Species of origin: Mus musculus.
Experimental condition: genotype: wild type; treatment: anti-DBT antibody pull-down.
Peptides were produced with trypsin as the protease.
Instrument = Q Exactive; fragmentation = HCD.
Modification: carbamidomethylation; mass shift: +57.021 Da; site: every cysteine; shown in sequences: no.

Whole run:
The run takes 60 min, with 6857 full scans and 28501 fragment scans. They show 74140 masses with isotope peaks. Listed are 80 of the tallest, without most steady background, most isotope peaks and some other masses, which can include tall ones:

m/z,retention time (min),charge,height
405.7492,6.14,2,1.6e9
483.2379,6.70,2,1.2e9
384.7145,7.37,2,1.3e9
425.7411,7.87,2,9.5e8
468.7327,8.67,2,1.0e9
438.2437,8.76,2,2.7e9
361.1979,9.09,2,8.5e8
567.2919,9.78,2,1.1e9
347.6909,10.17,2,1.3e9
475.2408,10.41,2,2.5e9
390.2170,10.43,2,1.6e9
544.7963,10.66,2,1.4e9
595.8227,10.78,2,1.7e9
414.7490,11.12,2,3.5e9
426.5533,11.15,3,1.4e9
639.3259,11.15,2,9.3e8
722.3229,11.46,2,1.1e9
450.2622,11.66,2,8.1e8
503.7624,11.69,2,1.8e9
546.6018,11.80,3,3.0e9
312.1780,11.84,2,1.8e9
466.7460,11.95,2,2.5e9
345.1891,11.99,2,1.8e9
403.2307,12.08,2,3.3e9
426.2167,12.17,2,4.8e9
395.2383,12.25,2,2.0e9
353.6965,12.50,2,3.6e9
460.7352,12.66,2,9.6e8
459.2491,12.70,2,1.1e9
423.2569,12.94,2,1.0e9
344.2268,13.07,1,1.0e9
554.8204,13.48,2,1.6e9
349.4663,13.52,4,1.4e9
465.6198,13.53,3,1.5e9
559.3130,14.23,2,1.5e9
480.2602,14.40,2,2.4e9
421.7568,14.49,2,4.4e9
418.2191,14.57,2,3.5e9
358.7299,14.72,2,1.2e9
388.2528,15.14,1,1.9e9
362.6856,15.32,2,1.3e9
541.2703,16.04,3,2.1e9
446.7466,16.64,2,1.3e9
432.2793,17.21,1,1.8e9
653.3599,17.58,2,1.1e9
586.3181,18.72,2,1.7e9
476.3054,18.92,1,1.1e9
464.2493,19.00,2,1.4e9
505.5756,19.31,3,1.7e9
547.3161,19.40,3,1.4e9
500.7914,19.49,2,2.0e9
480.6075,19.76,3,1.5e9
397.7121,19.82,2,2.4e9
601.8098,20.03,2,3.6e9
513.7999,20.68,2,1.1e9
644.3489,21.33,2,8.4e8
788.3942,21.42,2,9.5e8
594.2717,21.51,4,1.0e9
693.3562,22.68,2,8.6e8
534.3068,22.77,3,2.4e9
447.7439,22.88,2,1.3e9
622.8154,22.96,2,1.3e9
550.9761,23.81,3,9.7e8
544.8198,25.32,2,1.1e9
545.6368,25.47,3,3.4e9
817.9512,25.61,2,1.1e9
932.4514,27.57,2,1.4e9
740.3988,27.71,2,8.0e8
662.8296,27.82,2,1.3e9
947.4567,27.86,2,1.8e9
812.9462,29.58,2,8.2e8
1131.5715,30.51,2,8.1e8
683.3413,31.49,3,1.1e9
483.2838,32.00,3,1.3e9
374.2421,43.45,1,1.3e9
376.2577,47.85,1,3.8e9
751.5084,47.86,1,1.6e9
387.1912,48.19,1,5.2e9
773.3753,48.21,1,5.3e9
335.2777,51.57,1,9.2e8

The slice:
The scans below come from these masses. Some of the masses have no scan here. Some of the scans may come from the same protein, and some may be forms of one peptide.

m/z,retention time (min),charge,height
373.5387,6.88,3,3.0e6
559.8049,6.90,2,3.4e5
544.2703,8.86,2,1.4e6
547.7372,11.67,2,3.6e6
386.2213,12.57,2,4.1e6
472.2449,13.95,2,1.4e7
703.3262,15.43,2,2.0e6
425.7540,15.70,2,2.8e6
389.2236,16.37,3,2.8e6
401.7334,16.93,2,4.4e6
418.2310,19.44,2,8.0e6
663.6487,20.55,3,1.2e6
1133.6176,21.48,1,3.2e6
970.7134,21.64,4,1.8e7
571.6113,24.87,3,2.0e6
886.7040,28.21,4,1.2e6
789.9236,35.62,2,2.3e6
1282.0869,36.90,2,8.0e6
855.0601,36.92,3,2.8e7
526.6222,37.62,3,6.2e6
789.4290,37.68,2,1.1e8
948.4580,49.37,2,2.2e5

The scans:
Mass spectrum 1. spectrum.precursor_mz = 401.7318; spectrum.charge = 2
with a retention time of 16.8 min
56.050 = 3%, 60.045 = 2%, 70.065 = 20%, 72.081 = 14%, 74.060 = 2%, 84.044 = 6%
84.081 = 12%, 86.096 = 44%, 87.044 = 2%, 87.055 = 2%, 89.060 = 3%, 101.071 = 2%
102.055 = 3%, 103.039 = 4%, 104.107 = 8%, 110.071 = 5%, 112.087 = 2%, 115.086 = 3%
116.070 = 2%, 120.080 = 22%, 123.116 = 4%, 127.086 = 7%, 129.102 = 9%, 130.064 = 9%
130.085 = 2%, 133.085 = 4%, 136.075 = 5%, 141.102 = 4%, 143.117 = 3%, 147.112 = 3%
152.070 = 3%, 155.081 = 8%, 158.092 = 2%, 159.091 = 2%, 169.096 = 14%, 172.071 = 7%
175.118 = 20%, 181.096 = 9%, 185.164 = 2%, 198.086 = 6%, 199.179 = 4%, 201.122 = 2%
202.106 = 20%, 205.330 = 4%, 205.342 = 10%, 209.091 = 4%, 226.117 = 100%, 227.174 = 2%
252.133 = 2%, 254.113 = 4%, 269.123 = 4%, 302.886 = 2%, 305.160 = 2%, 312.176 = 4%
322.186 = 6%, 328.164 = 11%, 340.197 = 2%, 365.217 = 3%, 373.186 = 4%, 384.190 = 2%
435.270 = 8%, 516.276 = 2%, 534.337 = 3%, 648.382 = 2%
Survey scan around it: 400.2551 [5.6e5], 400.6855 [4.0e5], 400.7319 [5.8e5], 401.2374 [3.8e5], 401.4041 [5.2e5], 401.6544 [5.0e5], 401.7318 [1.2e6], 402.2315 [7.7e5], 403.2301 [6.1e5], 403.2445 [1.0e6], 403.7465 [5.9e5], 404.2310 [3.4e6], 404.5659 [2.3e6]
Ions assigned:
70.065: a1
72.081: imm(V)
86.096: imm(L/I)
87.055: imm(N)
112.087: imm(R-NH3)
120.080: imm(F)
127.086: a2
155.081: b2
158.092: y1-NH3
175.118: y1
269.123: b3
305.160: y2-NH3
322.186: y2
435.270: y3
534.337: y4
648.382: y5
Candidates:
1. (+26)-AGNVIFR (moderate)
Protein: Succinyl-CoA:3-ketoacid coenzyme A transferase 1, mitochondrial (Oxct1, Q9D0K2), if the peptide is right

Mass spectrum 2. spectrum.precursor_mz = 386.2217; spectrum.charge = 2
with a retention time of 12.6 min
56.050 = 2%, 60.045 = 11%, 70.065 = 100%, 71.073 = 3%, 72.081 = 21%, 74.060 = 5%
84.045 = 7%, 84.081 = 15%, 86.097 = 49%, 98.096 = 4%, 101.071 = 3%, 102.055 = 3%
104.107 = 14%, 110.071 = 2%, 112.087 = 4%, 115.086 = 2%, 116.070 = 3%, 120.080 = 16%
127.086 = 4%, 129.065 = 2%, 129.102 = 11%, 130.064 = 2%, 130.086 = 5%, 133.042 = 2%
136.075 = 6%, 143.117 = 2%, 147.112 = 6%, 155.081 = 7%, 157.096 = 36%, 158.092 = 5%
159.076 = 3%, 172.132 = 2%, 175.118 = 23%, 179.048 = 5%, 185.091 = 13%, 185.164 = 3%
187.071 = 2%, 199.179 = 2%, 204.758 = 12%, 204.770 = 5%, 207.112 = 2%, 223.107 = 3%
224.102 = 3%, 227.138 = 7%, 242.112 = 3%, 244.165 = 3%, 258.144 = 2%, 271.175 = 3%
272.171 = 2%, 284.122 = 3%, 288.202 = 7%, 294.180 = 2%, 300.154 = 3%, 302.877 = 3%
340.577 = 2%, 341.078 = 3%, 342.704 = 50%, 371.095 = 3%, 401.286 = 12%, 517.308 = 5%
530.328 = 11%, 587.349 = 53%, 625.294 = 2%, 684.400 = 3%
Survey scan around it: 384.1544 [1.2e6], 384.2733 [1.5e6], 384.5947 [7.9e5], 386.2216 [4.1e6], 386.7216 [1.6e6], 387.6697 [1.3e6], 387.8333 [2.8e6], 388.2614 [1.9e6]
Ions assigned:
60.045: a1
70.065: imm(P)
84.045: imm(E-H2O)
86.097: imm(L/I)
102.055: imm(E)
112.087: imm(R-NH3)
127.086: int. PG-CO
155.081: int. PG
157.096: a2
158.092: y1-NH3
159.076: int. GE-CO
175.118: y1
185.091: b2
187.071: int. GE
224.102: b3-H2O
242.112: b3
271.175: y2-NH3
284.122: int. PGE
288.202: y2
294.180: y5^2
300.154: int. GEL
342.704: y6^2
401.286: y3
530.328: y4
587.349: y5
684.400: y6
Candidates:
1. SPGELLR (very high)
Protein: Fas-activated serine/threonine kinase (Fastk, Q8C725)

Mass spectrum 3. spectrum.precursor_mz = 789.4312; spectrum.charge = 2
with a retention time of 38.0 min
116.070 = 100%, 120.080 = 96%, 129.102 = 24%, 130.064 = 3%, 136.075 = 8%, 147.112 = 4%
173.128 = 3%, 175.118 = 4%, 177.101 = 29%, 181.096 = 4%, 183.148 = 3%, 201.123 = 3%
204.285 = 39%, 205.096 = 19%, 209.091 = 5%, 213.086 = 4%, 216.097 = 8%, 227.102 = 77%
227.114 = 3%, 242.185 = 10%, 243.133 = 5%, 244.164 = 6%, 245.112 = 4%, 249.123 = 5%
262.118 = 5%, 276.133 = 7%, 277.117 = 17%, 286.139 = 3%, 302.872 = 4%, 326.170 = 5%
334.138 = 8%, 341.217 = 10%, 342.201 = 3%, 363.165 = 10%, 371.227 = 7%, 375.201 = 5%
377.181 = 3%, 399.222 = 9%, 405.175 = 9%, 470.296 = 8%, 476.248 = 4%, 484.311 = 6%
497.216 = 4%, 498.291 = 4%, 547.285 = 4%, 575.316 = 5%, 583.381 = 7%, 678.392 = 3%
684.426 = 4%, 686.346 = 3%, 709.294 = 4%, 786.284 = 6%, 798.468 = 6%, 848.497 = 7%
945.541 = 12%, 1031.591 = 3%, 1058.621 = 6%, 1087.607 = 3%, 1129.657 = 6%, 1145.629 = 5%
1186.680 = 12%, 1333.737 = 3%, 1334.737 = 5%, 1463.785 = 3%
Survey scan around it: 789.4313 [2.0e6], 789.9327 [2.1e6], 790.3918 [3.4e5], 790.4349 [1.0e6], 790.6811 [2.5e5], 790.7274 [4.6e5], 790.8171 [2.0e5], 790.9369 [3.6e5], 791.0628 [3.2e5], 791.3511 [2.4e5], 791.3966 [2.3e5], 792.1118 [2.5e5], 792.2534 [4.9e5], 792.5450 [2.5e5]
Ions assigned:
116.070: y1
120.080: imm(F)
173.128: int. VT-CO
177.101: int. GF-CO
201.123: int. VT
205.096: int. GF
216.097: int. TN
227.102: y2-H2O
242.185: b2
243.133: int. EI
245.112: y2
249.123: int. FE-CO
262.118: int. NF
276.133: int. AGF
277.117: int. FE
334.138: int. GFE
342.201: int. EIV
363.165: int. TNF
371.227: b3
375.201: int. NFL
405.175: int. AGFE
470.296: int. KEIV
476.248: int. TNFL
484.311: b4
583.381: b5
684.426: b6
798.468: b7
945.541: b8
1058.621: b9
1129.657: b10
1186.680: b11
1333.737: b12
Candidates:
1. LKEIVTNFLAGFEP (very high)
Protein: ATP synthase F(1) complex subunit alpha, mitochondrial (Atp5f1a, Q03265)

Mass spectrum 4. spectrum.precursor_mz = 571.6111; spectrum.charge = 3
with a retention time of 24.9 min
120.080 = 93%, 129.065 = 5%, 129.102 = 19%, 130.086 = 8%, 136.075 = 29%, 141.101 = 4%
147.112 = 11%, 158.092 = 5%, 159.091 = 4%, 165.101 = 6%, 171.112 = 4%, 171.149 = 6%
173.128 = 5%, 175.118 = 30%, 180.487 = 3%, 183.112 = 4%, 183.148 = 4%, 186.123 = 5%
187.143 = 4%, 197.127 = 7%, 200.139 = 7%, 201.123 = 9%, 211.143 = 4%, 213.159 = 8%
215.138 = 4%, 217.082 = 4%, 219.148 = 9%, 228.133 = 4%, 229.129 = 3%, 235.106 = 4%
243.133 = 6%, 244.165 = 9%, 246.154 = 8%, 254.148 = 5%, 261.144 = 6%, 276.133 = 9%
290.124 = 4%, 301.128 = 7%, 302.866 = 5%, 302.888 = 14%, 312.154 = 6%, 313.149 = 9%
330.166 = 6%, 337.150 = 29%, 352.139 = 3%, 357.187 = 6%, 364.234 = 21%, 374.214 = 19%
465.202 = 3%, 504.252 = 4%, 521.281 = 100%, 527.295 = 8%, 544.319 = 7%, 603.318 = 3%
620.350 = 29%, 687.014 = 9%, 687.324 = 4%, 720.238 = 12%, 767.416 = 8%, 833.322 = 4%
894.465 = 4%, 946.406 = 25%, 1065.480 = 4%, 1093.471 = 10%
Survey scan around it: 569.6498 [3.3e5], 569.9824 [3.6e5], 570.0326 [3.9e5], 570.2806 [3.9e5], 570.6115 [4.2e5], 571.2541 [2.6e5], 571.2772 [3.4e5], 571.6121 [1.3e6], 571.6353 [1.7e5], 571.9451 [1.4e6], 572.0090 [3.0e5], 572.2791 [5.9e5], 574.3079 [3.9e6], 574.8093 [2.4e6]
Ions assigned:
120.080: imm(F)
136.075: imm(Y)
158.092: y1-NH3
175.118: y1
229.129: y2-NH3
246.154: y2
261.144: y4^2
276.133: int. FQ
301.128: int. HY
357.187: y3-NH3
364.234: b3
374.214: y3
504.252: y4-NH3
521.281: y4
527.295: b4
603.318: y5-NH3
620.350: y5
687.324: b5
767.416: y6
946.406: b8
1065.480: a9
1093.471: b9
Candidates:
1. LLHYCGSDFVFQAR (very high)
Protein: ADAMTS-like 5 (Adamtsl5, D3Z689)

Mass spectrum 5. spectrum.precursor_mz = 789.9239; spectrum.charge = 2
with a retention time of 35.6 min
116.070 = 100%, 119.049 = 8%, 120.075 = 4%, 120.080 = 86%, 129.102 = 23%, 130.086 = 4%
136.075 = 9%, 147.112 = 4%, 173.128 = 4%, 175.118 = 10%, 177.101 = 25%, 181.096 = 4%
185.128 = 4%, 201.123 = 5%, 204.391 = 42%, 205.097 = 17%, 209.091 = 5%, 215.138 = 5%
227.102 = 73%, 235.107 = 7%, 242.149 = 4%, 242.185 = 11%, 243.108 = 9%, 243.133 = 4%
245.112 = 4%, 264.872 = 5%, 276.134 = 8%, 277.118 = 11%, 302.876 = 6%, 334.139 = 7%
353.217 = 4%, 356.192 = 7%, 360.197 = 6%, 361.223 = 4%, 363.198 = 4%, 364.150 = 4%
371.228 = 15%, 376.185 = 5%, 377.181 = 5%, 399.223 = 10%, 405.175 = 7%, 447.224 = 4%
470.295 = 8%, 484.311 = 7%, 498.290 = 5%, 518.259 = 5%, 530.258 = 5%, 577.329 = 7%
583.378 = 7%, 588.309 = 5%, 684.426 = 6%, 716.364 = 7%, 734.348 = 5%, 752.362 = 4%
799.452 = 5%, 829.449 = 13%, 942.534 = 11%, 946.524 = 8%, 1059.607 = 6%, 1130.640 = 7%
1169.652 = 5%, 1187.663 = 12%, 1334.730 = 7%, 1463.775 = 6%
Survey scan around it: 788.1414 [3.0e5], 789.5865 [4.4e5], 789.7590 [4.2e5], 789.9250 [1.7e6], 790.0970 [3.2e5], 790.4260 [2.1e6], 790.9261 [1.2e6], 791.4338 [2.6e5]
Relative to scan 3, this peptide measures about 0.99 Da heavier. Shared peaks include scan 3's b2, b3, b4, b5, b6, y1 and y2. Shifted by that mass: scan 3's b7 to 799.452, b8 to 946.524, b9 to 1059.607, b10 to 1130.640, b11 to 1187.663.
Ions assigned:
116.070: y1
120.080: imm(F)
173.128: int. VT-CO
177.101: int. GF-CO
185.128: int. LA
201.123: int. VT
205.097: int. GF
215.138: int. EI-CO
227.102: y2-H2O
242.149: int. LAG
242.185: b2
243.133: int. EI
245.112: y2
276.134: int. AGF
277.118: int. FE
334.139: int. GFE
353.217: b3-H2O
364.150: int. TN(deam)F
371.228: b3
376.185: int. N(deam)FL
405.175: int. AGFE
447.224: int. N(deam)FLA
470.295: int. KEIV
484.311: b4
583.378: b5
684.426: b6
799.452: b7
946.524: b8
1059.607: b9
1130.640: b10
1169.652: b11-H2O
1187.663: b11
1334.730: b12
1463.775: b13
Candidates:
1. LKEIVTN(deam)FLAGFEP (very high)
Protein: ATP synthase F(1) complex subunit alpha, mitochondrial (Atp5f1a, Q03265)

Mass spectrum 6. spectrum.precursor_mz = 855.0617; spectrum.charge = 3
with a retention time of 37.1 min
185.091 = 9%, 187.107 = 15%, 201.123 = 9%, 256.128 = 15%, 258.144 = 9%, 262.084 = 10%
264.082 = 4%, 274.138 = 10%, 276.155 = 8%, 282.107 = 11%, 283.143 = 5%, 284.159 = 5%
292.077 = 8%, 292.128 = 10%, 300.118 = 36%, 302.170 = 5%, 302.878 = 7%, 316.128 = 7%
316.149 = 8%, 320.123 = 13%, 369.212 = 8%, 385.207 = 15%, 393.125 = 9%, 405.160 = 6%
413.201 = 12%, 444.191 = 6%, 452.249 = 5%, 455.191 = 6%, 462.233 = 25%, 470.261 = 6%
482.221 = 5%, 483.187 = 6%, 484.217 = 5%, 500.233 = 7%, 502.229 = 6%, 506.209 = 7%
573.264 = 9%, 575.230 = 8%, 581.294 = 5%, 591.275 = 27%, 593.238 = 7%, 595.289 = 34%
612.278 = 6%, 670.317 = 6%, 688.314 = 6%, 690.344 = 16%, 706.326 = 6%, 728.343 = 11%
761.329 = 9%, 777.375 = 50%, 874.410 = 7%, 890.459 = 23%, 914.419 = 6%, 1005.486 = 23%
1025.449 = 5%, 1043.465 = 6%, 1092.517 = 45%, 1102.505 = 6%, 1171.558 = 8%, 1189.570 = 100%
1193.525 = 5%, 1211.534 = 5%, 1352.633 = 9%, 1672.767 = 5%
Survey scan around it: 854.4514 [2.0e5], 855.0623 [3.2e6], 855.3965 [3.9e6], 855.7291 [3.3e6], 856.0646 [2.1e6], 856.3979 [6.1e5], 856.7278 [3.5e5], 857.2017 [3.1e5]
Ions assigned:
185.091: int. PS
187.107: b2
201.123: int. SL
256.128: b3-H2O
258.144: y2-H2O
262.084: int. TC
264.082: int. CM-CO
274.138: b3
276.155: y2
282.107: int. PSD-H2O
284.159: int. SLT-H2O
292.077: int. CM
300.118: int. PSD
302.170: int. SLT
316.128: int. EW
316.149: int. SDI
320.123: int. N(deam)GF
369.212: b4-H2O
393.125: int. TCM
405.160: int. CMI
413.201: int. PSDI
462.233: y3
470.261: b5-H2O
483.187: int. N(deam)GFY
500.233: int. PSDIS
502.229: int. SVEW
506.209: int. LTCM
573.264: y4-H2O
591.275: y4
595.289: y10^2
690.344: y5
761.329: b7-H2O
777.375: y6
874.410: b8-H2O
890.459: y7
1005.486: y8
1092.517: y9
1171.558: y10-H2O
1189.570: y10
1193.525: b11-H2O
1211.534: b11
1352.633: y11
Candidates:
1. SVSLTCMIN(deam)GFYPSDISVEWEK (high)

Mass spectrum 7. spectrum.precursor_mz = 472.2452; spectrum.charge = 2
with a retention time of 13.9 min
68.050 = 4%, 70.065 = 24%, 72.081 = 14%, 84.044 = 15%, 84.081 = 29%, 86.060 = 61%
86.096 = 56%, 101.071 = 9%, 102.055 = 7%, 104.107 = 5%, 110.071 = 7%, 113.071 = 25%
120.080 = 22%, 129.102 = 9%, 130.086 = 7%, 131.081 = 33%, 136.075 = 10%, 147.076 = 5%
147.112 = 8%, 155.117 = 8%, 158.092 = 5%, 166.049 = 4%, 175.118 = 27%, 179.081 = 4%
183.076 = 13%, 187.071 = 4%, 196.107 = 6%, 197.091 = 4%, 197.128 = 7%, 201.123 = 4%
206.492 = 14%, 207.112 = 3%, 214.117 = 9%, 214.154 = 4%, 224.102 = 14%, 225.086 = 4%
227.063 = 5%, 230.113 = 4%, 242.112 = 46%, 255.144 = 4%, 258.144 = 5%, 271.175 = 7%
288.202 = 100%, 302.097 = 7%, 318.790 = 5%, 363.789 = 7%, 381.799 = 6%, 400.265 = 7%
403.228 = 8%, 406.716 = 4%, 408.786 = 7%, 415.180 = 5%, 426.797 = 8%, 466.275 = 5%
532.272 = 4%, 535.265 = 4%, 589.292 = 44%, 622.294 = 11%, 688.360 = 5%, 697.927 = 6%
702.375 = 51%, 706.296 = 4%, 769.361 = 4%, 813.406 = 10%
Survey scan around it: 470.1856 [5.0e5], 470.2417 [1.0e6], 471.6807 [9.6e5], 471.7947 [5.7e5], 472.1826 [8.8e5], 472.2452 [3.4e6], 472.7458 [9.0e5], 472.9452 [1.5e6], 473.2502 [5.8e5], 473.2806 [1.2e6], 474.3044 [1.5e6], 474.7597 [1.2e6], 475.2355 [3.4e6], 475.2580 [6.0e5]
Ions assigned:
84.044: imm(E-H2O)
86.060: a1
86.096: imm(L/I)
101.071: imm(Q)
102.055: imm(E)
158.092: y1-NH3
175.118: y1
187.071: int. GE
214.117: a2
224.102: b2-H2O
225.086: b2-NH3
242.112: b2
271.175: y2-NH3
288.202: y2
302.097: int. GED
403.228: y3
406.716: y7-H2O^2
415.180: int. LGED
532.272: y4
589.292: y5
702.375: y6
813.406: y7-NH3
Candidates:
1. (ac)-AQLGEDIR (high)
Protein: TFG protein (Tfg, Q9Z1A1)

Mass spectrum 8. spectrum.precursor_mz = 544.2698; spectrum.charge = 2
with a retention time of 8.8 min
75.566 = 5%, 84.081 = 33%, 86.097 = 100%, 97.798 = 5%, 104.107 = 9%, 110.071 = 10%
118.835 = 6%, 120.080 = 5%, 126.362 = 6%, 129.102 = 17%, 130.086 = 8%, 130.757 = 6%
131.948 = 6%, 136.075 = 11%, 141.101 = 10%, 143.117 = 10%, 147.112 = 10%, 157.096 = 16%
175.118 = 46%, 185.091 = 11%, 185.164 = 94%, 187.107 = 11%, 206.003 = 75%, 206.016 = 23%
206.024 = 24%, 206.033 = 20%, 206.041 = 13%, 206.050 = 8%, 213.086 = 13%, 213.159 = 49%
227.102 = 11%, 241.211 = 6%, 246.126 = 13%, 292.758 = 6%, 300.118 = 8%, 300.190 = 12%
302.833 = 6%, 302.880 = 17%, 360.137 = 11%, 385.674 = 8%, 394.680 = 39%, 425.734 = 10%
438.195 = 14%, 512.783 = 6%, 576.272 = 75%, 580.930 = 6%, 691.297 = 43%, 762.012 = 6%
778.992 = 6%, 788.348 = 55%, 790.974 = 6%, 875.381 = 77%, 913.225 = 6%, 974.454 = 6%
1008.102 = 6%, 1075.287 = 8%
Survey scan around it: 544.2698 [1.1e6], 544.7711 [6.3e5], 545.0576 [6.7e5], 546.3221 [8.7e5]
Ions assigned:
86.097: imm(L/I)
157.096: int. SP-CO
175.118: y1
185.091: int. SP
185.164: a2
187.107: int. VS
213.086: int. PD
213.159: b2
300.118: int. SPD
300.190: b3
385.674: y7-H2O^2
394.680: y7^2
438.195: y8^2
576.272: y5
691.297: y6
788.348: y7
875.381: y8
974.454: y9
Candidates:
1. LVSPDGTQDR (very high)
Protein: ADAMTS-like 5 (Adamtsl5, D3Z689)

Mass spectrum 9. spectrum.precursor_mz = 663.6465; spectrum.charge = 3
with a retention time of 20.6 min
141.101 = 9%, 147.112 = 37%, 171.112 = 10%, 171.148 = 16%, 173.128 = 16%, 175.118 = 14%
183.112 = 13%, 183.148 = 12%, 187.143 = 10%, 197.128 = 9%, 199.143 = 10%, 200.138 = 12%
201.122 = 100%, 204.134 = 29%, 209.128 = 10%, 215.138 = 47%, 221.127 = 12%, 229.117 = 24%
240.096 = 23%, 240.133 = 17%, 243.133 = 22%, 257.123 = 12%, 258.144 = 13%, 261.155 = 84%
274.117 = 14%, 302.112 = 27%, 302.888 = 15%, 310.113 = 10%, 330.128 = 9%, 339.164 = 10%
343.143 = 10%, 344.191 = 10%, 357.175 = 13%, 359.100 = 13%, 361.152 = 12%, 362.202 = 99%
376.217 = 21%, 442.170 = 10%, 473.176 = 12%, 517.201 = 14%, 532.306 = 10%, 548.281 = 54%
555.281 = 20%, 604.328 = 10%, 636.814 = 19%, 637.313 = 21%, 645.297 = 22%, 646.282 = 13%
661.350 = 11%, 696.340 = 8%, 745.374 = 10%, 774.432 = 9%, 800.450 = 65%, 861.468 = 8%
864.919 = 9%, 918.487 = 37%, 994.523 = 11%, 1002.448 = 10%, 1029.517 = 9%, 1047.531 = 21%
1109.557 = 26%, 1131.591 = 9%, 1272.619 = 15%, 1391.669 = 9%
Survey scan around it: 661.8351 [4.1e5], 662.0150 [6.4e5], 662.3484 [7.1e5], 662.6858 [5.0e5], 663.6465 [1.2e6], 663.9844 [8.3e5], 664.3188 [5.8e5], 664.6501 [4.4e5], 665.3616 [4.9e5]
Ions assigned:
147.112: y1
201.122: a2
229.117: b2
258.144: y2-NH3
310.113: int. N(deam)GH
339.164: b3-H2O
343.143: int. CSL-H2O
357.175: b3
361.152: int. CSL
376.217: y3
473.176: int. YN(deam)GH
517.201: b4
555.281: y10^2
604.328: y5
636.814: y11^2
637.313: y11^2 13C
800.450: y7
994.523: y9
1109.557: y10
1272.619: y11
Candidates:
1. DLQCSLYN(deam)GHPVLDTQK (very high)
Protein: ADAMTS-like 5 (Adamtsl5, D3Z689)

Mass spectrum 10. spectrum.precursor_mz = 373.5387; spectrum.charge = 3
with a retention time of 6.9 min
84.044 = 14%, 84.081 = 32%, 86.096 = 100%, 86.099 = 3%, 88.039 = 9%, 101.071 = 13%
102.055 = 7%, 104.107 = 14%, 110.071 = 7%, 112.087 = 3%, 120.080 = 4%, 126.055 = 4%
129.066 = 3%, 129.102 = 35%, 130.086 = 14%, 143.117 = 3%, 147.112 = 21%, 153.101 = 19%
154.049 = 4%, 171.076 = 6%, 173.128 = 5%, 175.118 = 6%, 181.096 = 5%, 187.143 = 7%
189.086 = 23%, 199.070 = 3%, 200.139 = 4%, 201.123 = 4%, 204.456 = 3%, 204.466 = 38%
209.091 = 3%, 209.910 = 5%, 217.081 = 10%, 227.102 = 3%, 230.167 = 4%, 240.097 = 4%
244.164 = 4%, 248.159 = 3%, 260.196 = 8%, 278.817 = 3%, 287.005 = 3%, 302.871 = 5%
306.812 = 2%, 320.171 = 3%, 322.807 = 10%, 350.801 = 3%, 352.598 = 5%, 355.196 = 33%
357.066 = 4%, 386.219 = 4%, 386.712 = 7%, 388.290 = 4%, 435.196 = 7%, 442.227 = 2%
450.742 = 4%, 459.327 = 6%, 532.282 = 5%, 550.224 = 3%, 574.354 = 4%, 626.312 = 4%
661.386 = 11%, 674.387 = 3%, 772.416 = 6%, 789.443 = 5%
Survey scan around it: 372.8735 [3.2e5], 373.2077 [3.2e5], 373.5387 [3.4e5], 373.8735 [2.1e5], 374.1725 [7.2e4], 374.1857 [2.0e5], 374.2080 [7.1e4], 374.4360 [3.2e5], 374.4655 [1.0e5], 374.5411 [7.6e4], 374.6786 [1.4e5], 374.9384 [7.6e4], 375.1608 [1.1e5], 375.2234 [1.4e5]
Ions assigned:
84.044: imm(E-H2O)
84.081: imm(K-NH3)
86.096: imm(L/I)
88.039: imm(D)
101.071: imm(Q)
102.055: imm(E)
129.102: y1-H2O
130.086: y1-NH3
147.112: y1
173.128: a2
201.123: b2
230.167: y4^2
260.196: y2
386.219: y7-H2O^2
386.712: y7-NH3^2
388.290: y3
450.742: y8-H2O^2
459.327: y4
574.354: y5
661.386: y6
772.416: y7-NH3
789.443: y7
Candidates:
1. ISEQSDAKLK (very high)
Protein: ATP synthase F(1) complex subunit alpha, mitochondrial (Atp5f1a, Q03265)

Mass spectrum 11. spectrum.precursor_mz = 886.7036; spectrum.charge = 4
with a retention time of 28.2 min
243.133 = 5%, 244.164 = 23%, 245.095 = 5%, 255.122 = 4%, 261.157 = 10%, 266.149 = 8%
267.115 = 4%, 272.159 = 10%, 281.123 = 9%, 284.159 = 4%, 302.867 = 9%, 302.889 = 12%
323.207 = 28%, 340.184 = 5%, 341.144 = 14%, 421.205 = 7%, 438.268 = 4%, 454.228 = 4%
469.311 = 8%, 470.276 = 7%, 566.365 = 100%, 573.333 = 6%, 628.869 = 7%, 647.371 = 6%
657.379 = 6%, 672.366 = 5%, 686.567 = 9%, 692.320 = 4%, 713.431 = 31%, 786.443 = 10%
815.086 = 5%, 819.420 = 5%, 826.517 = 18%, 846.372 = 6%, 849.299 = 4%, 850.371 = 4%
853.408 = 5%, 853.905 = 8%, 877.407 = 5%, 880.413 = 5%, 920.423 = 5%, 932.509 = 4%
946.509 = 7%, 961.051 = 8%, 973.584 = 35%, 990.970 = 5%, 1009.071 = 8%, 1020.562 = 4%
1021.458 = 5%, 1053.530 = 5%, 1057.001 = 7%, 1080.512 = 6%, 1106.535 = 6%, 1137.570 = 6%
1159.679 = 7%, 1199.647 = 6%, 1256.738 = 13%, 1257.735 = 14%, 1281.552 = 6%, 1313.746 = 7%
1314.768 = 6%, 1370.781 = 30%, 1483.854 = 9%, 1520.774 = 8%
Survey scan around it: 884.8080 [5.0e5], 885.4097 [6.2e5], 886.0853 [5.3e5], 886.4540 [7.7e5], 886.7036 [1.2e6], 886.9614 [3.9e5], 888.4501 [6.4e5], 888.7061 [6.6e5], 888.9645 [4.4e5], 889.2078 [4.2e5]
Ions assigned:
244.164: y2
261.157: int. FL
266.149: int. PAP
284.159: int. PSV
323.207: int. PPK
469.311: y4
470.276: int. FPPK
566.365: y5
628.869: y11^2
657.379: y12^2
713.431: y6
826.517: y7
973.584: y8
1021.458: b18-H2O^2
1053.530: y29^3
1159.679: y10
1256.738: y11
1257.735: y11 13C
1313.746: y12
1370.781: y13
1483.854: y14
Candidates:
1. RVESKYGPPCPSCPAPEFLGGPSVFLFPPKPK with an M+1 precursor (high)
Protein: a variant or close relative of Anti-dectin-1 15E2 heavy chain (A0A097PUH2)

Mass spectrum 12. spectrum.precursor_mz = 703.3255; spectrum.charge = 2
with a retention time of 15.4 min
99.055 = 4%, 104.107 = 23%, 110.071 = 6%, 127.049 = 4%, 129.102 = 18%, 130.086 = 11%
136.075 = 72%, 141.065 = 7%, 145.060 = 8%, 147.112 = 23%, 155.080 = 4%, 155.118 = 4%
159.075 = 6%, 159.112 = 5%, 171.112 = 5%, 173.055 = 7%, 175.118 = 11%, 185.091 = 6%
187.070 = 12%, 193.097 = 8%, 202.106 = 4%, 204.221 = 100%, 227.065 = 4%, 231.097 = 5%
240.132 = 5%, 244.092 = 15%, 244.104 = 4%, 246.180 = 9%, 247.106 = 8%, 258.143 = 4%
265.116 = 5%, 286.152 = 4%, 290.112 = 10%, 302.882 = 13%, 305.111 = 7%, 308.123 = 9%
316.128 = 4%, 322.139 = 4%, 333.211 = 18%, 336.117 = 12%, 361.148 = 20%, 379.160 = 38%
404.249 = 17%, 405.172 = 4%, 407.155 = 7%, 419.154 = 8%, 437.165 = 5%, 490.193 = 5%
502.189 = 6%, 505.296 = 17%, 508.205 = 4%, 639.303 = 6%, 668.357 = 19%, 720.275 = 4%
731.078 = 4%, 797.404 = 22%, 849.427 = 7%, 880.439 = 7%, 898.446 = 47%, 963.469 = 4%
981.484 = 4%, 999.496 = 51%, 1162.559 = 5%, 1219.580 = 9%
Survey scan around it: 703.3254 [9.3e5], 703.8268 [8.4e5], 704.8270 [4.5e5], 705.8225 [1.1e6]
Ions assigned:
129.102: y1-H2O
130.086: y1-NH3
136.075: imm(Y)
145.060: int. N(deam)G-CO
147.112: y1
159.075: a2
173.055: int. N(deam)G
187.070: b2
227.065: b3-NH3
231.097: int. TE
240.132: int. ASV-H2O
244.092: b3
246.180: y2
247.106: int. YT-H2O
258.143: int. ASV
265.116: int. YT
322.139: int. GYT
333.211: y3
336.117: int. N(deam)GY
379.160: a4
404.249: y4
407.155: b4
437.165: int. N(deam)GYT
490.193: b5-H2O
505.296: y5
508.205: b5
668.357: y6
720.275: b7-H2O
797.404: y7
880.439: y8-H2O
898.446: y8
981.484: y9-H2O
999.496: y9
1162.559: y10
1219.580: y11
Candidates:
1. AN(deam)GYTTEYTASVK (high)
Protein: Immunoglobulin heavy variable 7-4 (Ighv7-4, A0A0A6YXL5)

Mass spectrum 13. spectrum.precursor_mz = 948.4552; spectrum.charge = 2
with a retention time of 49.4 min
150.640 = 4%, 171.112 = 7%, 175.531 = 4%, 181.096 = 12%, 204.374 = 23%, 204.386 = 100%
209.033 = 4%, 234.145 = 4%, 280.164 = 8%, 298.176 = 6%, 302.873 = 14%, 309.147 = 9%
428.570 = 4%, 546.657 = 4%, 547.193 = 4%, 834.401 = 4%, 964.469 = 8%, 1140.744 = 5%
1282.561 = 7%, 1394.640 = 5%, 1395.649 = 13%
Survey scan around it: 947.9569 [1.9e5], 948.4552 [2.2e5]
Ions assigned:
234.145: y2
1282.561: y11
1395.649: y12
Candidates:
1. QN(deam)KQLRADMEDLMSSK with an M+1 precursor (very low)
2. QNKQ(deam)LRADMEDLMSSK with an M+1 precursor (very low)
3. QNKQLRADMEDLMSSK with an M+2 precursor (very low)
4. Q(deam)NKQLRADMEDLMSSK with an M+1 precursor (very low)
The 1 Da shift has two readings: isotope or deamidation.
Protein: Myosin-10 (Myh10, Q61879), if the peptide is right

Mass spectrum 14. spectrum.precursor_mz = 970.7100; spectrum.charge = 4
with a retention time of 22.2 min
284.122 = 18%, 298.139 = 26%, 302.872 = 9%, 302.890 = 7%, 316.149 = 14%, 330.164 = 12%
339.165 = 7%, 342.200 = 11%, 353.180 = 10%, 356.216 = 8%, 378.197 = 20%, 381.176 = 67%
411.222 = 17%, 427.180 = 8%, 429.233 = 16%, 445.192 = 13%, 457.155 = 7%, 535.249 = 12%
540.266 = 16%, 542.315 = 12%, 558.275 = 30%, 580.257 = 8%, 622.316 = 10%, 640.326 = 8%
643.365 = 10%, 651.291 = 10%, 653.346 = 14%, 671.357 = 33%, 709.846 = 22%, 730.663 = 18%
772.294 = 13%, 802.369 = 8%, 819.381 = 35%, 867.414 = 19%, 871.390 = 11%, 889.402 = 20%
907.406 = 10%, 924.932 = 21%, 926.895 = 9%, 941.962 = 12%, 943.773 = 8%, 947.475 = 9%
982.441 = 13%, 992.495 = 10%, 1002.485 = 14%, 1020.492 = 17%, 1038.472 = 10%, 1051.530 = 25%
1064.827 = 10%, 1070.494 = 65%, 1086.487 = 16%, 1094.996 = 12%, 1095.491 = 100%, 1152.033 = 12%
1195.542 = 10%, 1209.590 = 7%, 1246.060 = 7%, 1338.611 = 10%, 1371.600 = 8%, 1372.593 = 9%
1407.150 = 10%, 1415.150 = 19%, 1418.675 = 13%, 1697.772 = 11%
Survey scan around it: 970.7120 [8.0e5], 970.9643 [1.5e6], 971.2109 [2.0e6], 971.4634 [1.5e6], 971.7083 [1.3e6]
Ions assigned:
284.122: int. PGE
298.139: int. LDS-H2O
316.149: int. LDS
330.164: int. SLE
339.165: int. PGPS
342.200: b3
378.197: y4
381.176: int. EPPG
411.222: b4-H2O
429.233: b4
445.192: int. DSLE
457.155: int. PEN(deam)D
535.249: int. PPGEPG
542.315: b5
580.257: y6
643.365: a6
651.291: y7
653.346: b6-H2O
671.357: b6
709.846: y14^2
730.663: y21^3
819.381: y9
867.414: y17^2
924.932: y18^2
943.773: y28^3
947.475: y10
982.441: y19^2
1051.530: b10
1070.494: y32^3
1086.487: y21-H2O^2
1095.491: y21^2
1152.033: y22^2
1195.542: y23^2
1246.060: y24^2
1415.150: y28^2
1418.675: y14
Candidates:
1. LLDSLEPPGEPGPSTSIPEN(deam)DTVDGREEKPAASDSSGK (high)
Protein: TFG protein (Tfg, Q9Z1A1)

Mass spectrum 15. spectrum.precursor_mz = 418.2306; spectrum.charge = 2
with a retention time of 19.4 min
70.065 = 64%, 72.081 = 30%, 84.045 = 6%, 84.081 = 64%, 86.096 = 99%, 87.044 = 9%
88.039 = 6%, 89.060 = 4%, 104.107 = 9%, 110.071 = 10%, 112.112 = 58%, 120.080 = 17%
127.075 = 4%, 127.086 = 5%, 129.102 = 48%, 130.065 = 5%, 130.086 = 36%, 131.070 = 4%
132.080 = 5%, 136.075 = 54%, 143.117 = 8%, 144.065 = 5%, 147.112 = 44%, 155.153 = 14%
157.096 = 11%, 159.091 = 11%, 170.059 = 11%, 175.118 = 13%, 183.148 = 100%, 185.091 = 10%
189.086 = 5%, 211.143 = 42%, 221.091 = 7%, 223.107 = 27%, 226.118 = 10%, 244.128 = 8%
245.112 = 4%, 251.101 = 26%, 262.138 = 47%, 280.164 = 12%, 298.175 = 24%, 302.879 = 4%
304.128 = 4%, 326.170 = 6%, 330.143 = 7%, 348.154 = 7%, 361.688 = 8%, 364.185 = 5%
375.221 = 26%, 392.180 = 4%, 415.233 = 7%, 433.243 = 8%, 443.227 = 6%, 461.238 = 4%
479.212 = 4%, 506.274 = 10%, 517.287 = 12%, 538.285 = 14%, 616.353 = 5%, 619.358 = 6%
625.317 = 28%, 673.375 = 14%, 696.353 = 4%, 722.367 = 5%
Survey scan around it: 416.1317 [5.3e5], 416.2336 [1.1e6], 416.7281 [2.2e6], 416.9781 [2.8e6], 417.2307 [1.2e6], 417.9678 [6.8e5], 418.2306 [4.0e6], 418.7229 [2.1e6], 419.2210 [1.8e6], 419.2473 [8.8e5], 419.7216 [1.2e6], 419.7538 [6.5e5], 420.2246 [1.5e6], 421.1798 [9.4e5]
Ions assigned:
84.081: imm(K-NH3)
86.096: imm(L/I)
88.039: imm(D)
112.112: a1
129.102: y1-H2O
130.086: y1-NH3
136.075: imm(Y)
147.112: y1
183.148: a2
211.143: b2
223.107: int. SY-CO
244.128: y2-H2O
245.112: y2-NH3
251.101: int. SY
262.138: y2
280.164: b3-H2O
298.175: b3
364.185: int. SYL
375.221: y3
392.180: int. YLD
433.243: a4
443.227: b4-H2O
461.238: b4
479.212: int. SYLD
538.285: y4
625.317: y5
696.353: y6
Candidates:
1. (+26)-LASYLDK (high)
Protein: Keratin, type I cytoskeletal 9 (KRT9, P35527, Homo sapiens) (or a close relative), a common contaminant

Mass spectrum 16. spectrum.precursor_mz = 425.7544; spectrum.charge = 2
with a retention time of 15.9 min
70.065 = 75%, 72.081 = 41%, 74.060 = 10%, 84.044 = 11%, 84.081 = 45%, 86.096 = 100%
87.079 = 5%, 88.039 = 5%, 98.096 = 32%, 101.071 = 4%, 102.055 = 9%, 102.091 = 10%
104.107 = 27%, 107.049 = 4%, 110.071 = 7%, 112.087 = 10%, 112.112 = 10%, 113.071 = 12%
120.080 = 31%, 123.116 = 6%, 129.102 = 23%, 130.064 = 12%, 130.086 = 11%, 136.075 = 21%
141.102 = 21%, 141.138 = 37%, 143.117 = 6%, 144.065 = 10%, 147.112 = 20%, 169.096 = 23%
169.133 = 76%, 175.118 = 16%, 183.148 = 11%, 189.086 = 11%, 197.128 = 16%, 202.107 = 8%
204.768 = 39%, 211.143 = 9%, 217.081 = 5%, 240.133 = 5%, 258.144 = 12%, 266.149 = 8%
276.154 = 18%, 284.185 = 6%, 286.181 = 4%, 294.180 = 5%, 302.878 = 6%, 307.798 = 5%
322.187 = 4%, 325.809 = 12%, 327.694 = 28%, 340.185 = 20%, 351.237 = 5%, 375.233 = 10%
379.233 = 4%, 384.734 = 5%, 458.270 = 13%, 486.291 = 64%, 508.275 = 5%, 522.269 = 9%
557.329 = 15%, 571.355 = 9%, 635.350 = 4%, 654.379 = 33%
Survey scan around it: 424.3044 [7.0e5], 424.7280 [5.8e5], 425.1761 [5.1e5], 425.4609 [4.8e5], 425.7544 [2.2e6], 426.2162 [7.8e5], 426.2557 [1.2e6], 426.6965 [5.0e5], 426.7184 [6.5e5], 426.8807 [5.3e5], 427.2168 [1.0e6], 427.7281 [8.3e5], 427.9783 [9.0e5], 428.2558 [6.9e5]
Ions assigned:
70.065: imm(P)
84.044: b1
84.081: imm(K-NH3)
86.096: imm(L/I)
102.055: imm(E)
129.102: y1-H2O
130.086: y1-NH3
141.102: int. PA-CO
147.112: y1
169.096: int. PA
169.133: a2
183.148: int. LP-CO
197.128: b2
211.143: int. LP
258.144: y2-H2O
266.149: int. PAP
276.154: y2
294.180: b3
327.694: y6^2
340.185: int. PIE
375.233: y7-H2O^2
379.233: int. LPAP
486.291: y4
508.275: int. PAPIE
557.329: y5
654.379: y6
Candidates:
1. (+26)-GLPAPIEK (high)
Protein: a variant or close relative of Anti-dectin-1 15E2 heavy chain (A0A097PUH2)

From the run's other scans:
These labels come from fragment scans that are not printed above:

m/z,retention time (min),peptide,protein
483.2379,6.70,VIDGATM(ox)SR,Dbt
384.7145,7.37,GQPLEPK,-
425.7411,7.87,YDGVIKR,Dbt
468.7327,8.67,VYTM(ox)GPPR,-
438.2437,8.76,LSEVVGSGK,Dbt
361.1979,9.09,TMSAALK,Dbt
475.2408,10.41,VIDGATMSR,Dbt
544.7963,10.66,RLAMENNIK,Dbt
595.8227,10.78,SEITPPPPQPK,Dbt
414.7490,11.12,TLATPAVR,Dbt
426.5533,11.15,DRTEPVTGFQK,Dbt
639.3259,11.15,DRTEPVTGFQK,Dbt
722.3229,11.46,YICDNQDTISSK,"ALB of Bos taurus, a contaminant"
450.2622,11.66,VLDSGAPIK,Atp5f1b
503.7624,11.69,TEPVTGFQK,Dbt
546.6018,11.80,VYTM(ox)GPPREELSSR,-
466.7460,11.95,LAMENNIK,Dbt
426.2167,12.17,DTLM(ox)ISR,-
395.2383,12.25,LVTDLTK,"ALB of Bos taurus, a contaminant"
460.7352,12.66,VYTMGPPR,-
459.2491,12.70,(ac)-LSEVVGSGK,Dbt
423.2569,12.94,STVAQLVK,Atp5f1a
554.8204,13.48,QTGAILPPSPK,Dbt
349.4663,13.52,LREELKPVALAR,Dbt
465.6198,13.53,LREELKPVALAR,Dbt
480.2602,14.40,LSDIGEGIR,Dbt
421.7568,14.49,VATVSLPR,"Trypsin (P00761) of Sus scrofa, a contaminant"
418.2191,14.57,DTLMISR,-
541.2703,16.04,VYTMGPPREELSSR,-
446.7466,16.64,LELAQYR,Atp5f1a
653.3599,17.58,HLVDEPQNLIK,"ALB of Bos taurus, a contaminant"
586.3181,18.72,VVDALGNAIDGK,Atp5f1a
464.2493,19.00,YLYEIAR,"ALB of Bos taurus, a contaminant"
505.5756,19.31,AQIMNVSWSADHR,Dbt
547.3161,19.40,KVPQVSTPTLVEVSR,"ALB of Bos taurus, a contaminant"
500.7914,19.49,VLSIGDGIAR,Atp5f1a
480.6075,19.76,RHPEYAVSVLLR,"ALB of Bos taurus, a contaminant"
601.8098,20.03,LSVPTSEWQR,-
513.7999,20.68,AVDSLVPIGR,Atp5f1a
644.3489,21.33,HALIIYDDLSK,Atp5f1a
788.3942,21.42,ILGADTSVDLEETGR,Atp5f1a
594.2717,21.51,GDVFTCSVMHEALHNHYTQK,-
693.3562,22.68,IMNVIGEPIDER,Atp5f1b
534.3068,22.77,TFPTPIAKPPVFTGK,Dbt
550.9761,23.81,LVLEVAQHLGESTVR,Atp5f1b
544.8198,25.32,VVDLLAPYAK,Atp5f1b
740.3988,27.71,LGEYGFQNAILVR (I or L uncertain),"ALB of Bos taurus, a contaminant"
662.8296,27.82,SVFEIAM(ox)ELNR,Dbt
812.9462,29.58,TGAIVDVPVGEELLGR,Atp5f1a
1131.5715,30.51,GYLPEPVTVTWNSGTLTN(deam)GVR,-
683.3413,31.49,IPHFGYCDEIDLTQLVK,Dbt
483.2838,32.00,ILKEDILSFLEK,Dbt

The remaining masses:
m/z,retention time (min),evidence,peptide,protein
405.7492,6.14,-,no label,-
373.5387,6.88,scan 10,ISEQSDAKLK,Atp5f1a
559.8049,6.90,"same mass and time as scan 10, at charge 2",ISEQSDAKLK,Atp5f1a
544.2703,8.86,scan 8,LVSPDGTQDR,Adamtsl5
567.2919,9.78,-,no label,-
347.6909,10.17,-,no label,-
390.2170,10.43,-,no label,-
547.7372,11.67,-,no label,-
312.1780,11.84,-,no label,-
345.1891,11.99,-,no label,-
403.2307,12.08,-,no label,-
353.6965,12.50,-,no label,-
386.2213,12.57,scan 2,SPGELLR,Fastk
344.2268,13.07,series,"probably an ethoxylated polymer, one of a series 44.026 Da apart in neutral mass",-
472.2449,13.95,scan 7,(ac)-AQLGEDIR,Tfg
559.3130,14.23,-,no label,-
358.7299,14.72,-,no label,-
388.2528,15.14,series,"probably an ethoxylated polymer, one of a series 44.026 Da apart in neutral mass",-
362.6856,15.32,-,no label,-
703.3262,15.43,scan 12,AN(deam)GYTTEYTASVK,Ighv7-4
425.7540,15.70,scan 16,(+26)-GLPAPIEK,a variant or close relative of Anti-dectin-1 15E2 heavy chain (A0A097PUH2)
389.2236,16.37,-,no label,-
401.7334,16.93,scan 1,(+26)-AGNVIFR (uncertain),"Oxct1, if the peptide is right"
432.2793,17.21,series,"probably an ethoxylated polymer, one of a series 44.026 Da apart in neutral mass",-
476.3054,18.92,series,"probably an ethoxylated polymer, one of a series 44.026 Da apart in neutral mass",-
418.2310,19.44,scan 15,(+26)-LASYLDK,"KRT9 of Homo sapiens (or a close relative), a contaminant"
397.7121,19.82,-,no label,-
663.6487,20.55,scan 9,DLQCSLYN(deam)GHPVLDTQK,Adamtsl5
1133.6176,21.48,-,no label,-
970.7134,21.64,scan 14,LLDSLEPPGEPGPSTSIPEN(deam)DTVDGREEKPAASDSSGK,Tfg
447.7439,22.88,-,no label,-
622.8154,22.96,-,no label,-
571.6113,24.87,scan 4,LLHYCGSDFVFQAR,Adamtsl5
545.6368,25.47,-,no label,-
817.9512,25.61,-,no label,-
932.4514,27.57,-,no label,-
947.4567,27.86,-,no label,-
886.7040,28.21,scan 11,RVESKYGPPCPSCPAPEFLGGPSVFLFPPKPK with an M+1 precursor,a variant or close relative of Anti-dectin-1 15E2 heavy chain (A0A097PUH2)
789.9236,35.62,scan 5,LKEIVTN(deam)FLAGFEP,Atp5f1a
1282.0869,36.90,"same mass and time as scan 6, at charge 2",SVSLTCMIN(deam)GFYPSDISVEWEK,-
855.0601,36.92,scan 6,SVSLTCMIN(deam)GFYPSDISVEWEK,-
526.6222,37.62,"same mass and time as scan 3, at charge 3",LKEIVTNFLAGFEP,Atp5f1a
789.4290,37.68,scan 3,LKEIVTNFLAGFEP,Atp5f1a
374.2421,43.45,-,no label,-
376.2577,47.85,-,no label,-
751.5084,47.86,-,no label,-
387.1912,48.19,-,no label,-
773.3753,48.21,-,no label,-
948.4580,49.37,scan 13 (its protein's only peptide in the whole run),QN(deam)KQLRADMEDLMSSK with an M+1 precursor (only a guess),"Myh10, if the peptide is right (rests on one peptide)"
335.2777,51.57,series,"probably an ethoxylated polymer, one of a series 44.026 Da apart in neutral mass",-

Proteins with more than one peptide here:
- Scans 3, 5 and 10: 2 peptides of ATP synthase F(1) complex subunit alpha, mitochondrial (Atp5f1a, Q03265). These scans cover residues 532-553 of its 553 residues.
- Scans 4, 8 and 9: 3 peptides of ADAMTS-like 5 (Adamtsl5, D3Z689). These scans cover residues 106-122, 377-390 and 447-456 of its 485 residues.
- Scans 7 and 14: 2 peptides of TFG protein (Tfg, Q9Z1A1). These scans cover residues 15-22 and 119-156 of its 397 residues.
- Scans 11 and 16: 2 peptides of Anti-dectin-1 15E2 heavy chain (A0A097PUH2) or of its close relatives.